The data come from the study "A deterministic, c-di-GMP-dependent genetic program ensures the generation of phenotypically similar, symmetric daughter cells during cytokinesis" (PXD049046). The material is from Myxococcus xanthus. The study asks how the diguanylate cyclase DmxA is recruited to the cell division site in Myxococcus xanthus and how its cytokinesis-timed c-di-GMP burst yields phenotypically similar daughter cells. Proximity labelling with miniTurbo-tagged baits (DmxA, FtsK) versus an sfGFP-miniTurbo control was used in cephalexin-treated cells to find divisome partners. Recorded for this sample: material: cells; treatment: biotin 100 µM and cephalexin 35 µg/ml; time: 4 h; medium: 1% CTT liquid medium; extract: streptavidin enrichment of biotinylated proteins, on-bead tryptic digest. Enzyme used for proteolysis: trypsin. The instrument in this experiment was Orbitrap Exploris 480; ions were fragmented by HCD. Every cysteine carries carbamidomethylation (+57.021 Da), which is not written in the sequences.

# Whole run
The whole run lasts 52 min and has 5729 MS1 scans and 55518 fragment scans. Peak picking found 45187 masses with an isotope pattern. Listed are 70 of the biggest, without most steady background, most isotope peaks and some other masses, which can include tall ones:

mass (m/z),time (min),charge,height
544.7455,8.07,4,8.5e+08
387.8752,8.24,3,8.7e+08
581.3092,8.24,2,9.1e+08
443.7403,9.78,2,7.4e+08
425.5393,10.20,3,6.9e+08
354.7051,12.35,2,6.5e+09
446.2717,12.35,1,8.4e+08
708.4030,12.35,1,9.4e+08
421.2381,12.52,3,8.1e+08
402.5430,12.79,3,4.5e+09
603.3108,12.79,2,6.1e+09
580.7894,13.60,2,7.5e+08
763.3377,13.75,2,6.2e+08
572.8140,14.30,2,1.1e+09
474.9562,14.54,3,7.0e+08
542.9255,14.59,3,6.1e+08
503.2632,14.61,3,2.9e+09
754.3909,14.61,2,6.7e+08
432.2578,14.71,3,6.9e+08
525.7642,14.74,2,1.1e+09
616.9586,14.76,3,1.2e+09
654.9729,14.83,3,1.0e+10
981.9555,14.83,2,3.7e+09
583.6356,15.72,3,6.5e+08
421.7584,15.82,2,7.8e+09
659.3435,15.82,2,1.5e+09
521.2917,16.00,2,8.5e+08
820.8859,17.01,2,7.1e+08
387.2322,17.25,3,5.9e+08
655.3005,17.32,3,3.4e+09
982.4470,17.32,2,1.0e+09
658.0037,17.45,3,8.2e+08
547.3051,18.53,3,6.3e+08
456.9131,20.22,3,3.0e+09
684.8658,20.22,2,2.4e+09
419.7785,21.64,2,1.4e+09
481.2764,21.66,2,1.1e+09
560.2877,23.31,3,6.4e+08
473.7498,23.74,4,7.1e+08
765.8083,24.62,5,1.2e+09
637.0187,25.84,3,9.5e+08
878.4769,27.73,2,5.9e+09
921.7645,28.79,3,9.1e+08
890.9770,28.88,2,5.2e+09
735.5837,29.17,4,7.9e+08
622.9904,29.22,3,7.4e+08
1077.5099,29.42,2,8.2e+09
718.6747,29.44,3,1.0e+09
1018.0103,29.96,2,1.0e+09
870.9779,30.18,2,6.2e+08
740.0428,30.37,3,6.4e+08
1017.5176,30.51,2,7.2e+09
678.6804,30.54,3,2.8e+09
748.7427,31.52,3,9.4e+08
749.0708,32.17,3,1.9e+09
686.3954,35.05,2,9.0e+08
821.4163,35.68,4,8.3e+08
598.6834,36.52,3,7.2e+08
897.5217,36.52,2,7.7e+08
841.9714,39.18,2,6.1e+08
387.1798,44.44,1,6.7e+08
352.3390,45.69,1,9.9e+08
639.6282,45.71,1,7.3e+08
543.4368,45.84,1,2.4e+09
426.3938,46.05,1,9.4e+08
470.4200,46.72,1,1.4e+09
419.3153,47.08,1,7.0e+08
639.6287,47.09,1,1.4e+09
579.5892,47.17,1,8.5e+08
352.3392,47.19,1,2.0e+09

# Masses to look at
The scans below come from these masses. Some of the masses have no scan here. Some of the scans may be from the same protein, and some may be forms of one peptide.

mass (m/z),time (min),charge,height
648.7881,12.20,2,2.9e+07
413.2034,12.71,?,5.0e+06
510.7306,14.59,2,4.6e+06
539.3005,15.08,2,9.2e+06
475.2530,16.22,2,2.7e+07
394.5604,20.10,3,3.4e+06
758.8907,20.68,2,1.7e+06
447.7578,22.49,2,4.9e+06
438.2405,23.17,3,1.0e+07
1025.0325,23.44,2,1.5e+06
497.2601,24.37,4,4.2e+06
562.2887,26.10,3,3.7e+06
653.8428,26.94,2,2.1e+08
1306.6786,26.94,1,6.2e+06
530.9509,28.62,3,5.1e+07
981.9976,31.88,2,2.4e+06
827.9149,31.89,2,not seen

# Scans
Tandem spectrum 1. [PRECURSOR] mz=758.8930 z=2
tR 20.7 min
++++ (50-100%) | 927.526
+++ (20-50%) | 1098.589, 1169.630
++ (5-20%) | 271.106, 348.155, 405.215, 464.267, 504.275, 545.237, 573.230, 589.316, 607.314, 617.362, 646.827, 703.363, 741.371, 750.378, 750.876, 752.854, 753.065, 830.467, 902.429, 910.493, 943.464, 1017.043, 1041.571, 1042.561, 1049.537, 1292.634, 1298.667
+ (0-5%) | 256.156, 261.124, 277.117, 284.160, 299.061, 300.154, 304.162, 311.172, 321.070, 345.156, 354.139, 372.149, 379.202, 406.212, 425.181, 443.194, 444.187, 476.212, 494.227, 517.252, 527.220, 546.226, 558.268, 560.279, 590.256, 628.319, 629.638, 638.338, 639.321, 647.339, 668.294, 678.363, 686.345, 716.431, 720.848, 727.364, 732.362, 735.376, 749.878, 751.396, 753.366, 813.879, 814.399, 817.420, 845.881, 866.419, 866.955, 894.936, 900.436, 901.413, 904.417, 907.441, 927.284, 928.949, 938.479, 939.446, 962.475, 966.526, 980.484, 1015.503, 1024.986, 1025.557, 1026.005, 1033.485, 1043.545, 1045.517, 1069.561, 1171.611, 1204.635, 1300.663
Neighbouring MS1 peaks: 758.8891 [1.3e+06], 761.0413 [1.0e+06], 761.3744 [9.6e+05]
Labelled peaks: 304.162: y2+ +ER | 405.215: y3+ +T | 504.275: y4+ +V | 617.362: y5+ +L | 716.431: y6+ +V | 830.467: y7+ +N | 927.526: y8+ +P | 464.267: y8++ | 1041.571: y9+ +N | 1098.589: y10+ +G | 1169.630: y11+ +A | 1298.667: y12+ +E | 348.155: b3+ +AFE | 476.212: b5+ +AG | 590.256: b6+ +N | 910.493: y8-NH3+ | 573.230: b6-NH3+ | 749.878: prec-H2O++ | 750.378: prec-NH3++ | 277.117: internal-FE | 311.172: internal-PNV | 372.149: internal-EAGN | 750.876: prec-NH3++ iso1
Suggested sequence: AFEAGNPNVLVTER
Assignment confidence: 0.99

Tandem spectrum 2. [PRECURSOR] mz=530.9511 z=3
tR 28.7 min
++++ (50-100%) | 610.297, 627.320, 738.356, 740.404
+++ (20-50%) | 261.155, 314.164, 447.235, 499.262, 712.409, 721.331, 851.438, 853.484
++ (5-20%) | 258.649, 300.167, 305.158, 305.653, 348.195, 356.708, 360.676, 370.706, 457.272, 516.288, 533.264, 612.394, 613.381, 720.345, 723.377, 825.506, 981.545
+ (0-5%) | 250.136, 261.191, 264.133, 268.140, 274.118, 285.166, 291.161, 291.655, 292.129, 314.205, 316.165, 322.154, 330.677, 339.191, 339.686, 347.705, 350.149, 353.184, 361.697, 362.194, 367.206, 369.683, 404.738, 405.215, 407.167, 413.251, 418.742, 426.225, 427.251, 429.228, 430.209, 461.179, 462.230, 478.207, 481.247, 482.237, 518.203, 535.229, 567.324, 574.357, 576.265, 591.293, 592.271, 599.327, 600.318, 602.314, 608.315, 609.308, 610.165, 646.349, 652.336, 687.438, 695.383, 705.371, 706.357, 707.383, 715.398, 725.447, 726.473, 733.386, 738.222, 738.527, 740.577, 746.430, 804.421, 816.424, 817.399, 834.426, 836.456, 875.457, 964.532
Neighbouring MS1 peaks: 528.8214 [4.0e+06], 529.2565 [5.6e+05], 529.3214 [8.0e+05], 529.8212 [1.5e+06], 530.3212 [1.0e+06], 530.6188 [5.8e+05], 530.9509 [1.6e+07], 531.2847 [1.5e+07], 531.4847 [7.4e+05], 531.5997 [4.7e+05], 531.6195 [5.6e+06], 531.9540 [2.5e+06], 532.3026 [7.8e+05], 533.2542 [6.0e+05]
Labelled peaks: 261.155: y3+ +GGK | 447.235: y4+ +W | 610.297: y5+ +Y | 305.653: y5++ | 738.356: y6+ +Q | 369.683: y6++ | 851.438: y7+ +L | 426.225: y7++ | 964.532: y8+ +L | 285.166: b2+ +QR | 499.262: b4+ +VD | 250.136: b4++ | 627.320: b5+ +Q | 314.164: b5++ | 740.404: b6+ +L | 370.706: b6++ | 853.484: b7+ +L | 427.251: b7++ | 981.545: b8+ +Q | 430.209: y4-NH3+ | 721.331: y6-NH3+ | 268.140: b2-NH3+ | 367.206: b3-NH3+ | 481.247: b4-H2O+ | 482.237: b4-NH3+ | 609.308: b5-H2O+ | 305.158: b5-H2O++ | 723.377: b6-NH3+ | 361.697: b6-H2O++ | 362.194: b6-NH3++ | 836.456: b7-NH3+ | 599.327: a5+ | 712.409: a6+ | 264.133: internal-QY-CO | 292.129: internal-QY | 322.154: internal-YW-CO | 350.149: internal-YW | 405.215: internal-LQY | 478.207: internal-QYW | 535.229: internal-QYWG | 591.293: internal-LQYW
Suggested sequence: QRVDQLLQYWGGK
Assignment confidence: 0.99

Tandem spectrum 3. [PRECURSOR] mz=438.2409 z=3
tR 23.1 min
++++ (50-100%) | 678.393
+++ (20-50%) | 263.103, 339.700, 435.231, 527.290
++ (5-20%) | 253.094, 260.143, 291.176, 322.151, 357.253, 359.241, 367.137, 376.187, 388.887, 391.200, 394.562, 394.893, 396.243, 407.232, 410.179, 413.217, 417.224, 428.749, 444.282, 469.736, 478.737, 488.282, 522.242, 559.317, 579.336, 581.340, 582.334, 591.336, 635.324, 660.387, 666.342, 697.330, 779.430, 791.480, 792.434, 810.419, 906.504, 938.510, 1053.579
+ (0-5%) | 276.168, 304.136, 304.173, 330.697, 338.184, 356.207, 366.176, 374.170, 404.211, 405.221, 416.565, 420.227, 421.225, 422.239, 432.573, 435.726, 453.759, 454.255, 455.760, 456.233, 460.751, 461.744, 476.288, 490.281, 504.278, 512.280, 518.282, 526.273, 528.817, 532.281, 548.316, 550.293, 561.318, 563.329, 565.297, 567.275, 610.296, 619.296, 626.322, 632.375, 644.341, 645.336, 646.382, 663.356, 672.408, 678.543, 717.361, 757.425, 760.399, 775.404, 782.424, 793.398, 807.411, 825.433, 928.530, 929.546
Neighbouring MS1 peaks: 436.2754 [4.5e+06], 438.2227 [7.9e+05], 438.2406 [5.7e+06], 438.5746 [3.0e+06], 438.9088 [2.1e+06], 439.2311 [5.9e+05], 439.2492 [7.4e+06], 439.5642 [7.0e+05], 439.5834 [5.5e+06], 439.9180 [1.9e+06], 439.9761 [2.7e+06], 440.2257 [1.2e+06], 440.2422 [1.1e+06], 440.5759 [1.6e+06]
Labelled peaks: 357.253: y3+ +LPK | 444.282: y4+ +S | 581.340: y5+ +H | 291.176: y5++ | 678.393: y6+ +P | 339.700: y6++ | 791.480: y7+ +I | 396.243: y7++ | 906.504: y8+ +D | 453.759: y8++ | 1053.579: y9+ +F | 527.290: y9++ | 591.336: y10++ +K | 394.562: y10+++ | 260.143: b2+ +MK | 522.242: b4+ +FD | 635.324: b5+ +I | 478.737: b8++ +PHS | 563.329: y5-H2O+ | 660.387: y6-H2O+ | 330.697: y6-H2O++ | 518.282: y9-H2O++ | 582.334: y10-H2O++ | 469.736: b8-H2O++ | 526.273: b9-H2O++ | 432.573: prec-NH3+++ | 263.103: internal-FD | 322.151: internal-PHS | 338.184: internal-HSL | 376.187: internal-FDI | 391.200: internal-KFD | 394.893: y10+++ iso1
Suggested sequence: MKFDIPHSLPK
Assignment confidence: 0.99

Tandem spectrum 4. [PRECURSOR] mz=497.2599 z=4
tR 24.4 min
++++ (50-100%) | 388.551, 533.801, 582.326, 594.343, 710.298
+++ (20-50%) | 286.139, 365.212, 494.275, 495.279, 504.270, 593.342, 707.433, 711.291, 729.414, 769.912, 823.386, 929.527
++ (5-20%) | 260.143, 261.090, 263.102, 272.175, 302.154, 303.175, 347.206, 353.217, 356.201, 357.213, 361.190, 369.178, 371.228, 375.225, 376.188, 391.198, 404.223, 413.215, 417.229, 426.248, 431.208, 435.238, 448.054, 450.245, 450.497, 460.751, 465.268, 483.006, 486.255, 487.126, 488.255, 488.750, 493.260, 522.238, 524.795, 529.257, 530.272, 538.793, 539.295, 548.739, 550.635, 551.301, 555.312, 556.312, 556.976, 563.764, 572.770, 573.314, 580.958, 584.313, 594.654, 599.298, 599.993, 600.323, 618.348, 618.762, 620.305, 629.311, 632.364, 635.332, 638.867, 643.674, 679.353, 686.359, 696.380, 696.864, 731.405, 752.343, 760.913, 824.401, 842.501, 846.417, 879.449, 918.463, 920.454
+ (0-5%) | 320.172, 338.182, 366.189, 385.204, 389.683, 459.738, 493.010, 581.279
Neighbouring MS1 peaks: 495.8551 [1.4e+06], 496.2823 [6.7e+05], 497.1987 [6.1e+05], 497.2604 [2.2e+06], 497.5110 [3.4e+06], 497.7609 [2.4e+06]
Labelled peaks: 375.225: y3+ +EVK | 504.270: y4+ +E | 632.364: y5+ +K | 729.414: y6+ +P | 365.212: y6++ | 842.501: y7+ +L | 929.527: y8+ +S | 465.268: y8++ | 533.801: y9++ +H | 356.201: y9+++ | 582.326: y10++ +P | 388.551: y10+++ | 638.867: y11++ +I | 426.248: y11+++ | 696.380: y12++ +D | 769.912: y13++ +F | 556.312: y14+++ +K | 599.993: y15+++ +M | 450.245: y15++++ | 643.674: y16+++ +M | 483.006: y16++++ | 710.298: b6+ | 823.386: b7+ +I | 529.257: b9++ +PH | 572.770: b10++ +S | 629.311: b11++ +L | 580.958: b15+++ | 357.213: y3-H2O+ | 486.255: y4-H2O+ | 524.795: y9-H2O++ | 573.314: y10-H2O++ | 760.913: y13-H2O++ | 563.764: b10-H2O++ | 620.305: b11-H2O++ | 493.010: prec-NH3++++ | 260.143: internal-MK | 263.102: internal-FD | 320.172: internal-HSL-H2O | 338.182: internal-HSL | 376.188: internal-FDI | 391.198: internal-KFD | 435.238: internal-IPHS | 522.238: internal-MKFD | 450.497: y15++++ iso1 | 493.260: prec-NH3++++ iso1 | 600.323: y15+++ iso1
Suggested sequence: GMMKFDIPHSLPKEEVK
Assignment confidence: 0.99
Probably mixed in: GDLIVFTAR (2+, m/z 496.28): 286.139: b3+ | 347.206: y3+ | 494.275: y4+ | 593.342: y5+

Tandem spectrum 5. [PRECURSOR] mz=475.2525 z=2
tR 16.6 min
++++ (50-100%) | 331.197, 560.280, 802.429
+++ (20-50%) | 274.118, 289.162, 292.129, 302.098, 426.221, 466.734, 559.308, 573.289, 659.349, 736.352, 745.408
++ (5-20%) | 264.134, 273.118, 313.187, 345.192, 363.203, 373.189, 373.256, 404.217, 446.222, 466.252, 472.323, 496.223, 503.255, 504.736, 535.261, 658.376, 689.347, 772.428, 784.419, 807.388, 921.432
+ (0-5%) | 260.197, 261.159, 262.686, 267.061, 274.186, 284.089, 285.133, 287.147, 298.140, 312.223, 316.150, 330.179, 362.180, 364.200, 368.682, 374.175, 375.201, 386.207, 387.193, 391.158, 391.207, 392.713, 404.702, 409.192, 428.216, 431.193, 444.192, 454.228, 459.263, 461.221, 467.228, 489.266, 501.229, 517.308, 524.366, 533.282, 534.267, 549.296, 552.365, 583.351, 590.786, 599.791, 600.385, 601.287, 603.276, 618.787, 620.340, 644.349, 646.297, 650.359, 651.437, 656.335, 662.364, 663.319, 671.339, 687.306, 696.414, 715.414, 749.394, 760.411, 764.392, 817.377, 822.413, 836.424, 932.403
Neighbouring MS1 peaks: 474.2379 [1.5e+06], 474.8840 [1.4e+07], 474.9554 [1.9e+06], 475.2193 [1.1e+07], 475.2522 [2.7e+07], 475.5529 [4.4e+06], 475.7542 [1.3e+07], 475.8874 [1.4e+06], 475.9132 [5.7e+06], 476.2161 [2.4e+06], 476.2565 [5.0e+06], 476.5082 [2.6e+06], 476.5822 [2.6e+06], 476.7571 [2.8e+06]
Labelled peaks: 331.197: y3+ +PSK | 446.222: y4+ +D | 559.308: y5+ +L | 658.376: y6+ +V | 745.408: y7+ +S | 802.429: y8+ +G | 292.129: b3+ +FGS | 313.187: y3-H2O+ | 428.216: y4-H2O+ | 364.200: y7-H2O++ | 784.419: y8-H2O+ | 392.713: y8-H2O++ | 274.118: b3-H2O+ | 373.189: b4-H2O+ | 264.134: a3+ | 466.252: prec-H2O++
Suggested sequence: FGSVLDPSK
Assignment confidence: 0.99
Probably mixed in: DADLSNAYFHGGR (3+, m/z 474.88): 289.162: y3+ | 302.098: b3+ | 426.221: y4+ | 573.289: y5+ | 736.352: y6+ | 807.388: y7+ | 921.432: y8+

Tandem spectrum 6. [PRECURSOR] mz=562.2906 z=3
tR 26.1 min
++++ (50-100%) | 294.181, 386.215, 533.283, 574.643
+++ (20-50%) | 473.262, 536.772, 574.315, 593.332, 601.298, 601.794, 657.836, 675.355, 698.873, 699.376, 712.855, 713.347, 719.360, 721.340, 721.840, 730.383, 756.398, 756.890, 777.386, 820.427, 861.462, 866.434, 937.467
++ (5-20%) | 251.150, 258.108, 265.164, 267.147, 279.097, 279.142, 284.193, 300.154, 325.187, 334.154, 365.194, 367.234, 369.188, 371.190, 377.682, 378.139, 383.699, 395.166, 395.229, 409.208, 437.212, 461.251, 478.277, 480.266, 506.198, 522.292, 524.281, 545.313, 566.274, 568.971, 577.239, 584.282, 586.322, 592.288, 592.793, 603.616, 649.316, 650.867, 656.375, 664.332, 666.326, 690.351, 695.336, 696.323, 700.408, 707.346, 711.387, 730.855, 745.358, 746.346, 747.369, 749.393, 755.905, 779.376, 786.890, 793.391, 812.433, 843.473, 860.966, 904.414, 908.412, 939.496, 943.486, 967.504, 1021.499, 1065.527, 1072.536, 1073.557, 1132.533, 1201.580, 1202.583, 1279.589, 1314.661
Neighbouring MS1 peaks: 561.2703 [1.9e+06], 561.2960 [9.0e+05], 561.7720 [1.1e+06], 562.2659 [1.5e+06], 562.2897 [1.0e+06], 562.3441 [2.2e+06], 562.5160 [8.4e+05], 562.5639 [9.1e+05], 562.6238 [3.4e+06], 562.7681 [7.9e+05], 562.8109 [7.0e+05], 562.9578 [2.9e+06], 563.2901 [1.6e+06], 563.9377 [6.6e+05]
Labelled peaks: 294.181: y2+ +FK | 409.208: y3+ +D | 522.292: y4+ +L | 593.332: y5+ +A | 730.383: y6+ +H | 843.473: y7+ +L | 1072.536: y9+ +DN | 536.772: y9++ | 1201.580: y10+ +E | 601.298: y10++ | 1314.661: y11+ +L | 657.836: y11++ | 371.190: b3+ +LEQ | 939.496: y8-H2O+ | 592.288: y10-H2O++ | 649.316: y11-NH3++ | 712.855: y12-H2O++ | 713.347: y12-NH3++ | 777.386: y13-H2O++ | 937.467: b8-H2O+ | 300.154: internal-ALD | 365.194: internal-NLH | 437.212: internal-HALD | 592.793: y10-H2O++ iso1 | 1202.583: y10+ iso1
Suggested sequence: LEQLEDNLHALDFK
Assignment confidence: 0.99

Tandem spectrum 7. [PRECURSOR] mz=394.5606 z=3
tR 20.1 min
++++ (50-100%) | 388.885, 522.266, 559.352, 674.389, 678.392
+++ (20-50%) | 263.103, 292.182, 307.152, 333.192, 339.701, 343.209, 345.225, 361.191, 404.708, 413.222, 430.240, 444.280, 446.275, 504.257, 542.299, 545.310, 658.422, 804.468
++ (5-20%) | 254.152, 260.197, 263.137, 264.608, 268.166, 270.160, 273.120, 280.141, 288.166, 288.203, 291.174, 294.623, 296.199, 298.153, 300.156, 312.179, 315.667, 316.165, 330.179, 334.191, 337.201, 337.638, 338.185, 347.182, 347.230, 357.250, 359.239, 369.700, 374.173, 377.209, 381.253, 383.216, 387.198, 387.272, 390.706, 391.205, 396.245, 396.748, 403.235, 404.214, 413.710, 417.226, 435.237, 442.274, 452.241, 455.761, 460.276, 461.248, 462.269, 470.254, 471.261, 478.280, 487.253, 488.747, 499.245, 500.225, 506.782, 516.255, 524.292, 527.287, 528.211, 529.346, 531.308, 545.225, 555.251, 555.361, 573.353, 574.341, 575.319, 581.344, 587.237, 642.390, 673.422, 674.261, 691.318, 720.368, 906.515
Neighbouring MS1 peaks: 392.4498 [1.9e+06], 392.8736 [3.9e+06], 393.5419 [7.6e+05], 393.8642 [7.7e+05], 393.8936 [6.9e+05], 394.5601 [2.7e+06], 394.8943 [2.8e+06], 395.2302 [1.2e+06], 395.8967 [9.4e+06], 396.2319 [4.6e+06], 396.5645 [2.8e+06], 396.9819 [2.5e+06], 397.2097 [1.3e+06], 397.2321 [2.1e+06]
Against scan 3, this peptide measures about 131.04 Da lighter. Recurring here: that scan's y4+, y5+, y5++, y6+, y6++, y7++, y8+ and y9++. Shifted by that mass, divided by the ion's charge: scan 3's b4+ to 391.205 (b3+ here), b8++ to 413.222 (b7++ here).
Labelled peaks: 357.250: y3+ +LPK | 444.280: y4+ +S | 581.344: y5+ +H | 291.174: y5++ | 678.392: y6+ +P | 339.701: y6++ | 396.245: y7++ +I | 906.515: y8+ +D | 527.287: y9++ +F | 391.205: b3+ +KFD | 369.700: b6++ +IPH | 413.222: b7++ +S | 374.173: b3-NH3+ | 487.253: b4-NH3+ | 361.191: b6-NH3++ | 404.214: b7-H2O++ | 404.708: b7-NH3++ | 461.248: b8-NH3++ | 388.885: prec-NH3+++ | 338.185: internal-HSL | 435.237: internal-IPHS
Suggested sequence: KFDIPHSLPK
Assignment confidence: 0.98

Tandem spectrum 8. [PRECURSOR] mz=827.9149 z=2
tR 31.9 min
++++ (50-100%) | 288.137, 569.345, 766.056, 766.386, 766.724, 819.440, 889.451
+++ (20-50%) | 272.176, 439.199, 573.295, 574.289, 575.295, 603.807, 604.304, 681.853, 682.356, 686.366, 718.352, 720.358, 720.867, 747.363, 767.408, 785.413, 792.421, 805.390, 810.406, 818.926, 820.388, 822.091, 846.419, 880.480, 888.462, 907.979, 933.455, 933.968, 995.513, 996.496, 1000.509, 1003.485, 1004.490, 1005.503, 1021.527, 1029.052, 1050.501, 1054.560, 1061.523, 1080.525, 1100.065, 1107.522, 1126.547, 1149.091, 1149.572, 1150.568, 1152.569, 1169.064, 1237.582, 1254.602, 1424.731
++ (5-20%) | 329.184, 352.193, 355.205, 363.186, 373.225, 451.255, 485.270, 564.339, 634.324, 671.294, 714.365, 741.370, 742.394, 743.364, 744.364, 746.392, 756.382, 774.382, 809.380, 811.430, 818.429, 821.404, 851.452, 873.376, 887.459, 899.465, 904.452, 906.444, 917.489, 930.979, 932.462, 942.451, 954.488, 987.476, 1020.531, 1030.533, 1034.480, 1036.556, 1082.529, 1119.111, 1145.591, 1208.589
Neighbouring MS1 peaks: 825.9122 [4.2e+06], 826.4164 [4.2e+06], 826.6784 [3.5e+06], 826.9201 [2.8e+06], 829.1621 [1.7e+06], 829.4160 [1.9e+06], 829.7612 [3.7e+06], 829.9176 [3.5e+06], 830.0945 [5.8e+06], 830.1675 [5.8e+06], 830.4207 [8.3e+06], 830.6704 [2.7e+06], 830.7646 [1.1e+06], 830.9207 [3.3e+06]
Labelled peaks: 363.186: y3+ +TDK | 880.480: y8+ | 995.513: y9+ +D | 1126.547: y10+ +M | 1254.602: y11+ +Q | 1424.731: y13+ +GI | 288.137: b3+ +VMG | 792.421: y7-NH3+ | 1237.582: y11-NH3+
Suggested sequence: VMGIQMDASFVITDK
Assignment confidence: 0.90

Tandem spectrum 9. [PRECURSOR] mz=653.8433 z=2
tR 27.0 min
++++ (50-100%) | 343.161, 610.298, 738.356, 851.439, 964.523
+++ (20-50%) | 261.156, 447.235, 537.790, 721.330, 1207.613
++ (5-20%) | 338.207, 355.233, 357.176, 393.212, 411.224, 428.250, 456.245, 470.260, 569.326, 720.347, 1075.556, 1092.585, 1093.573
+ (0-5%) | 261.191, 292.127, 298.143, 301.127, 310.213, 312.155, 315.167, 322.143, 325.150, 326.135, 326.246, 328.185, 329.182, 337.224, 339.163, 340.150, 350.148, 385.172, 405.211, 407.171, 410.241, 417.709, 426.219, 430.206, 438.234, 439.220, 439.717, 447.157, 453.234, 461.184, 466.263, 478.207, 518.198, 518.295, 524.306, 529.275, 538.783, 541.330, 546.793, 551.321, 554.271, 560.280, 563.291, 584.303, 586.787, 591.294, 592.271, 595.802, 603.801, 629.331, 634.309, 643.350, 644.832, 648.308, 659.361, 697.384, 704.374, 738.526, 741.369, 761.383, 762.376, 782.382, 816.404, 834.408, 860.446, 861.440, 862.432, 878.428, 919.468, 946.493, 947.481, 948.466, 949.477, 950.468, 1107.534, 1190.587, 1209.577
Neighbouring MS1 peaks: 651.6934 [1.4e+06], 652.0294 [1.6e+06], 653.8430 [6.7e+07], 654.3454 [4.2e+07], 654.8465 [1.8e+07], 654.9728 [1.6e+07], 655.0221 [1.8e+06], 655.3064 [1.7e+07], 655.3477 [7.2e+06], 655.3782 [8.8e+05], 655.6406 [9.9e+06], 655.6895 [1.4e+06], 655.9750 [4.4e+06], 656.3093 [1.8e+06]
Compared with scan 2, this peptide measures about 284.16 Da lighter. Shared peaks include that scan's y3+, y4+, y5+, y6+, y7+, y7++ and y8+. Shifted by that mass: scan 2's b5+ to 343.161 (b3+ here), b6+ to 456.245 (b4+ here), b7+ to 569.326 (b5+ here), b8+ to 697.384 (b6+ here).
Labelled peaks: 261.156: y3+ +GGK | 447.235: y4+ +W | 610.298: y5+ +Y | 738.356: y6+ +Q | 851.439: y7+ +L | 426.219: y7++ | 964.523: y8+ +L | 1092.585: y9+ +Q | 546.793: y9++ | 1207.613: y10+ +D | 343.161: b3+ +VDQ | 456.245: b4+ +L | 569.326: b5+ +L | 697.384: b6+ +Q | 860.446: b7+ +Y | 430.206: y4-NH3+ | 721.330: y6-NH3+ | 834.408: y7-NH3+ | 417.709: y7-NH3++ | 1075.556: y9-NH3+ | 1190.587: y10-NH3+ | 325.150: b3-H2O+ | 326.135: b3-NH3+ | 438.234: b4-H2O+ | 439.220: b4-NH3+ | 551.321: b5-H2O+ | 315.167: a3+ | 428.250: a4+ | 541.330: a5+ | 644.832: prec-H2O++ | 292.127: internal-QY | 301.127: internal-WGG | 350.148: internal-YW | 355.233: internal-QLL | 357.176: internal-DQL | 405.211: internal-LQY | 407.171: internal-YWG | 470.260: internal-DQLL | 478.207: internal-QYW | 518.295: internal-LLQY | 591.294: internal-LQYW
Suggested sequence: VDQLLQYWGGK
Assignment confidence: 0.99

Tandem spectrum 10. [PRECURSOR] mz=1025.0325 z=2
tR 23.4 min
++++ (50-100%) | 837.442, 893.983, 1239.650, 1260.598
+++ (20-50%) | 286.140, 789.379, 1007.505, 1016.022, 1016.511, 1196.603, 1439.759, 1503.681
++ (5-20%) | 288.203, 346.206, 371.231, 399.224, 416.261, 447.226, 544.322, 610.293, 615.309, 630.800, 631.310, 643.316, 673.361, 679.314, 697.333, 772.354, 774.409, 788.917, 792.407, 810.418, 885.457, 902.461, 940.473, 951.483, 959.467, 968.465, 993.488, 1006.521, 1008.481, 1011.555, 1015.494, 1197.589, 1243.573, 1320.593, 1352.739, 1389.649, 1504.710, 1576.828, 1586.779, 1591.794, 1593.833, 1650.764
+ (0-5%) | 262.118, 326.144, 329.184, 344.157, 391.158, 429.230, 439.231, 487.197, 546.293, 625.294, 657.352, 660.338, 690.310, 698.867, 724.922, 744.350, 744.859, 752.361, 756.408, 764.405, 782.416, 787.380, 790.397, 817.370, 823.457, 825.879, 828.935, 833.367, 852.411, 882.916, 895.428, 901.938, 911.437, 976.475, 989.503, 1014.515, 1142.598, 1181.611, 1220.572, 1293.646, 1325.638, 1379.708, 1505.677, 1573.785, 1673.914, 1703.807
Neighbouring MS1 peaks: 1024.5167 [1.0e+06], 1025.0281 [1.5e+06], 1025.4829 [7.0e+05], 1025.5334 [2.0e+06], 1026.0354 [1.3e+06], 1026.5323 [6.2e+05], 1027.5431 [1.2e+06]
Labelled peaks: 657.352: y3+ +K[Biotin]QR | 756.408: y4+ +V | 885.457: y5+ +E | 1014.515: y6+ +E | 1142.598: y7+ +K | 1239.650: y8+ +P | 1352.739: y9+ +L | 1439.759: y10+ +S | 1576.828: y11+ +H | 788.917: y11++ | 837.442: y12++ +P | 893.983: y13++ +I | 951.483: y14++ +D | 610.293: b5+ | 697.333: b6+ +S | 810.418: b7+ +L | 1293.646: b11+ | 828.935: y12-NH3++ | 679.314: b6-H2O+ | 792.407: b7-H2O+ | 782.416: a7+ | 1016.022: prec-H2O++ | 1016.511: prec-NH3++
Suggested sequence: FDIPHSLPKEEVK[Biotin]QR
Assignment confidence: 0.85
Alternatives: other 0.15

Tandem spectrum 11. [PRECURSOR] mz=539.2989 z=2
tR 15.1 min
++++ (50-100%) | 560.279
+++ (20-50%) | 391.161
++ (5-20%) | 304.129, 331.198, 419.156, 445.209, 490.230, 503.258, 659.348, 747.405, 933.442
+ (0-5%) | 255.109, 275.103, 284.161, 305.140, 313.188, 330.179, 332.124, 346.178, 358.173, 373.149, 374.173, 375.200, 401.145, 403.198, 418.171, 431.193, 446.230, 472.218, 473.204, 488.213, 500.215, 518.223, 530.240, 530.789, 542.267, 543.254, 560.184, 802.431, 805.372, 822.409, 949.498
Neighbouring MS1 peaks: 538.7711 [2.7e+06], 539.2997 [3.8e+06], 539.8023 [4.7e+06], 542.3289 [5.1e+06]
Compared with scan 5, the neutral mass is about 128.09 Da heavier. The peaks in common include that scan's y3+, y4+ and y8+.
Labelled peaks: 331.198: y3+ +PSK | 446.230: y4+ +D | 802.431: y8+ | 949.498: y9+ +F | 747.405: b7+ | 313.188: y3-H2O+ | 403.198: b4-NH3+ | 530.789: prec-NH3++
Suggested sequence: KFGSVLDPSK
Assignment confidence: 0.90

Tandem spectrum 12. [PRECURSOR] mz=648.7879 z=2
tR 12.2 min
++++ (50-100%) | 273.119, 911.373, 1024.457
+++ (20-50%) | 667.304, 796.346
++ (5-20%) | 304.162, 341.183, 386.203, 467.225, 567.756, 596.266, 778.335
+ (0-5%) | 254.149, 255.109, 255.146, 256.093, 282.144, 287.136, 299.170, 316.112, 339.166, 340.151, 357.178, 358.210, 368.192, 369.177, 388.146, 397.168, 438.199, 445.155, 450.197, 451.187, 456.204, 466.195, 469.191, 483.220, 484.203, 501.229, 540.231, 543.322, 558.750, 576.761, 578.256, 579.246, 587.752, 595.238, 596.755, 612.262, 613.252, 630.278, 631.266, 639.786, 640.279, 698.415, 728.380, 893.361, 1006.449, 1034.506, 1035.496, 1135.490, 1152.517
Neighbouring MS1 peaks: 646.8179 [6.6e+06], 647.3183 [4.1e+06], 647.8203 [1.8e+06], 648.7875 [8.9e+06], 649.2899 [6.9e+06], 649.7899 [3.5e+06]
Labelled peaks: 304.162: y2+ +ER | 467.225: y3+ +Y | 596.266: y4+ +E | 667.304: y5+ +A | 796.346: y6+ +E | 911.373: y7+ +D | 1024.457: y8+ +L | 1152.517: y9+ +Q | 576.761: y9++ | 273.119: b3+ +SGQ | 386.203: b4+ +L | 501.229: b5+ +D | 630.278: b6+ +E | 287.136: y2-NH3+ | 450.197: y3-NH3+ | 578.256: y4-H2O+ | 579.246: y4-NH3+ | 778.335: y6-H2O+ | 893.361: y7-H2O+ | 1006.449: y8-H2O+ | 1135.490: y9-NH3+ | 567.756: y9-H2O++ | 596.755: y10-NH3++ | 255.109: b3-H2O+ | 256.093: b3-NH3+ | 368.192: b4-H2O+ | 369.177: b4-NH3+ | 483.220: b5-H2O+ | 484.203: b5-NH3+ | 612.262: b6-H2O+ | 358.210: a4+ | 639.786: prec-H2O++ | 640.279: prec-NH3++ | 299.170: internal-GQL | 316.112: internal-DEA | 357.178: internal-QLD | 445.155: internal-DEAE
Suggested sequence: SGQLDEAEYER
Assignment confidence: 0.99

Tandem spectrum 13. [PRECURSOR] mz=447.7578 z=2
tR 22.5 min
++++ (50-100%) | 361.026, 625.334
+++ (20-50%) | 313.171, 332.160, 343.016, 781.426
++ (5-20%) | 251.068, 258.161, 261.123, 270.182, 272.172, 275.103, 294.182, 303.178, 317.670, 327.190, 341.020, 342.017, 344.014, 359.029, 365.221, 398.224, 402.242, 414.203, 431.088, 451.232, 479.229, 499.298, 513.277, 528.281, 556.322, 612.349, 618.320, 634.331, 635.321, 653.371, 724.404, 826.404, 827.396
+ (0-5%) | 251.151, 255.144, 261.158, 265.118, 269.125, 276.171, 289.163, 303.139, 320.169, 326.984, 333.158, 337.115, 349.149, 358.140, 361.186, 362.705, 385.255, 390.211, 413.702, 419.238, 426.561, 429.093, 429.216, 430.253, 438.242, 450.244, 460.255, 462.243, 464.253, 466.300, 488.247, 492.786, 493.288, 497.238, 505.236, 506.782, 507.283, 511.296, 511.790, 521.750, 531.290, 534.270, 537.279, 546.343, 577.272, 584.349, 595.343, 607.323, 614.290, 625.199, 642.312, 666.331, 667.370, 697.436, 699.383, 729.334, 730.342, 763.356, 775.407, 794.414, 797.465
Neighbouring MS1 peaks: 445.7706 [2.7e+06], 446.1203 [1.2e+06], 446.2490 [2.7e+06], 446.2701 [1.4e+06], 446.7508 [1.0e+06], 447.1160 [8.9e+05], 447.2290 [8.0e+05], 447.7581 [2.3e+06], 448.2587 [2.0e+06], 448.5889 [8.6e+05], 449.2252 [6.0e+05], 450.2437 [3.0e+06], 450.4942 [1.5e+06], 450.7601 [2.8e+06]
Labelled peaks: 294.182: y2+ +FK | 365.221: y3+ +A | 528.281: y4+ +Y | 625.334: y5+ +P | 313.171: y5++ | 724.404: y6+ +V | 362.705: y6++ | 781.426: y7+ +G | 270.182: b3+ +LGV | 276.171: y2-H2O+ | 332.160: internal-PYA | 479.229: internal-PYAF
Suggested sequence: LGVPYAFK
Assignment confidence: 0.99

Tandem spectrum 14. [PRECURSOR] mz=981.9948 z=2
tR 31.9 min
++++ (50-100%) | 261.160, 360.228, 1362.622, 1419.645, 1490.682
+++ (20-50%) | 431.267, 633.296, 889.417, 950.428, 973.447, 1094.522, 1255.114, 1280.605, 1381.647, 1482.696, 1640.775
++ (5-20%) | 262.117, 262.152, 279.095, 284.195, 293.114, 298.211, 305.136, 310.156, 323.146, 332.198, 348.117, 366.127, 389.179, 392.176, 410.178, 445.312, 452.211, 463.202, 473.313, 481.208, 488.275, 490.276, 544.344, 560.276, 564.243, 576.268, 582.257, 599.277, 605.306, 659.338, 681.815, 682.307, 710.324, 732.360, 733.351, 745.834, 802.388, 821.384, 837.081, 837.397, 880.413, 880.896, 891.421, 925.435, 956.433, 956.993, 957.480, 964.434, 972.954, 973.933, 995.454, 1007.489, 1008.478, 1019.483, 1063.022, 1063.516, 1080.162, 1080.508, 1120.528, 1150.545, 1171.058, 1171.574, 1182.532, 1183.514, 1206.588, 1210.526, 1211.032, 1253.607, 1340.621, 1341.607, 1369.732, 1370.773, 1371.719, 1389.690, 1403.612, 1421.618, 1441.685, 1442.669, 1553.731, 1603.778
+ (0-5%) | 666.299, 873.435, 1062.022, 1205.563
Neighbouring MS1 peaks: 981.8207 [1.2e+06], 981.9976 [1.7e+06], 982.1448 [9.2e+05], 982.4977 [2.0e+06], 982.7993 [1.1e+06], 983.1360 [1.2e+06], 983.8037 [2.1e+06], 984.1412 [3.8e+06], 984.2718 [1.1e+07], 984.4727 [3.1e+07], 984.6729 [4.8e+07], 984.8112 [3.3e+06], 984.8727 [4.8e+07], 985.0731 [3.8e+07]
Labelled peaks: 490.276: y4+ | 605.306: y5+ +D | 821.384: y7+ +SE | 950.428: y8+ +E | 1063.516: y9+ +I | 1150.545: y10+ +S | 633.296: y11++ +D | 1362.622: y12+ +P | 681.815: y12++ | 1419.645: y13+ +G | 710.324: y13++ | 1490.682: y14+ +A | 1603.778: y15+ +I | 802.388: y15++ | 261.160: b2+ +LF | 360.228: b3+ +V | 473.313: b4+ +I | 544.344: b5+ +A | 284.195: internal-VIA | 431.267: internal-FVIA
Suggested sequence: LFVIAGPDSIESEDMALR
Assignment confidence: 0.99
Probably mixed in: NAHSATTWSGQYVGGAEAR (2+, m/z 981.95): 323.146: b3+ | 410.178: b4+ | 560.276: y6+ | 1007.489: y10+ | 1094.522: y11+ | 1280.605: y12+ | 1381.647: y13+ | 1482.696: y14+ | 1553.731: y15+ | 1640.775: y16+

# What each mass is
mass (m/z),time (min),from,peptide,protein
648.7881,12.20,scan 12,SGQLDEAEYER,Uncharacterized protein (Q1D281)
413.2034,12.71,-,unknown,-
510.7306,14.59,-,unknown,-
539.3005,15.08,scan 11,KFGSVLDPSK,Polyhydroxyalkanoic acid system protein (A0AA46SHC4)
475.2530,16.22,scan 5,FGSVLDPSK,Polyhydroxyalkanoic acid system protein (A0AA46SHC4)
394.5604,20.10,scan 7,KFDIPHSLPK,Polyhydroxyalkanoic acid system protein (A0AA46SHC4)
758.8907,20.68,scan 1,AFEAGNPNVLVTER,kdsA
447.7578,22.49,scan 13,LGVPYAFK,kdsA
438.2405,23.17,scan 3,MKFDIPHSLPK,Polyhydroxyalkanoic acid system protein (A0AA46SHC4)
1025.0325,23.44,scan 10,FDIPHSLPKEEVK[Biotin]QR,Polyhydroxyalkanoic acid system protein (A0AA46SHC4)
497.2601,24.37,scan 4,GMMKFDIPHSLPKEEVK,Polyhydroxyalkanoic acid system protein (A0AA46SHC4)
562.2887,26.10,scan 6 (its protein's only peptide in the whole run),LEQLEDNLHALDFK,"Oxidoreductase, aldo/keto reductase family (Q1DAG3) (rests on one peptide)"
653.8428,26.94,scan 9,VDQLLQYWGGK,Polyhydroxyalkanoic acid system protein (A0AA46SHC4)
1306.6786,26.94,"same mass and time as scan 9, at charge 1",VDQLLQYWGGK,Polyhydroxyalkanoic acid system protein (A0AA46SHC4)
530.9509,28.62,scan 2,QRVDQLLQYWGGK,Polyhydroxyalkanoic acid system protein (A0AA46SHC4)
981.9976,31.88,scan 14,LFVIAGPDSIESEDMALR,kdsA
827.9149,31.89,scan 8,VMGIQMDASFVITDK,Polyhydroxyalkanoic acid system protein (A0AA46SHC4)

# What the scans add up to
- Scans 1, 13 and 14: 3 peptides of 3-deoxy-8-phosphooctulonate synthase (kdsA, A0A4Y6C427). These scans cover residues 20-37, 49-56 and 156-169 of its 278 residues.
- Scans 2, 3, 4, 5, 7, 8, 9, 10 and 11: 9 peptides of Polyhydroxyalkanoic acid system protein (BHS09_20360, A0AA46SHC4). These scans cover residues 2-31, 49-63 and 87-96 of its 106 residues.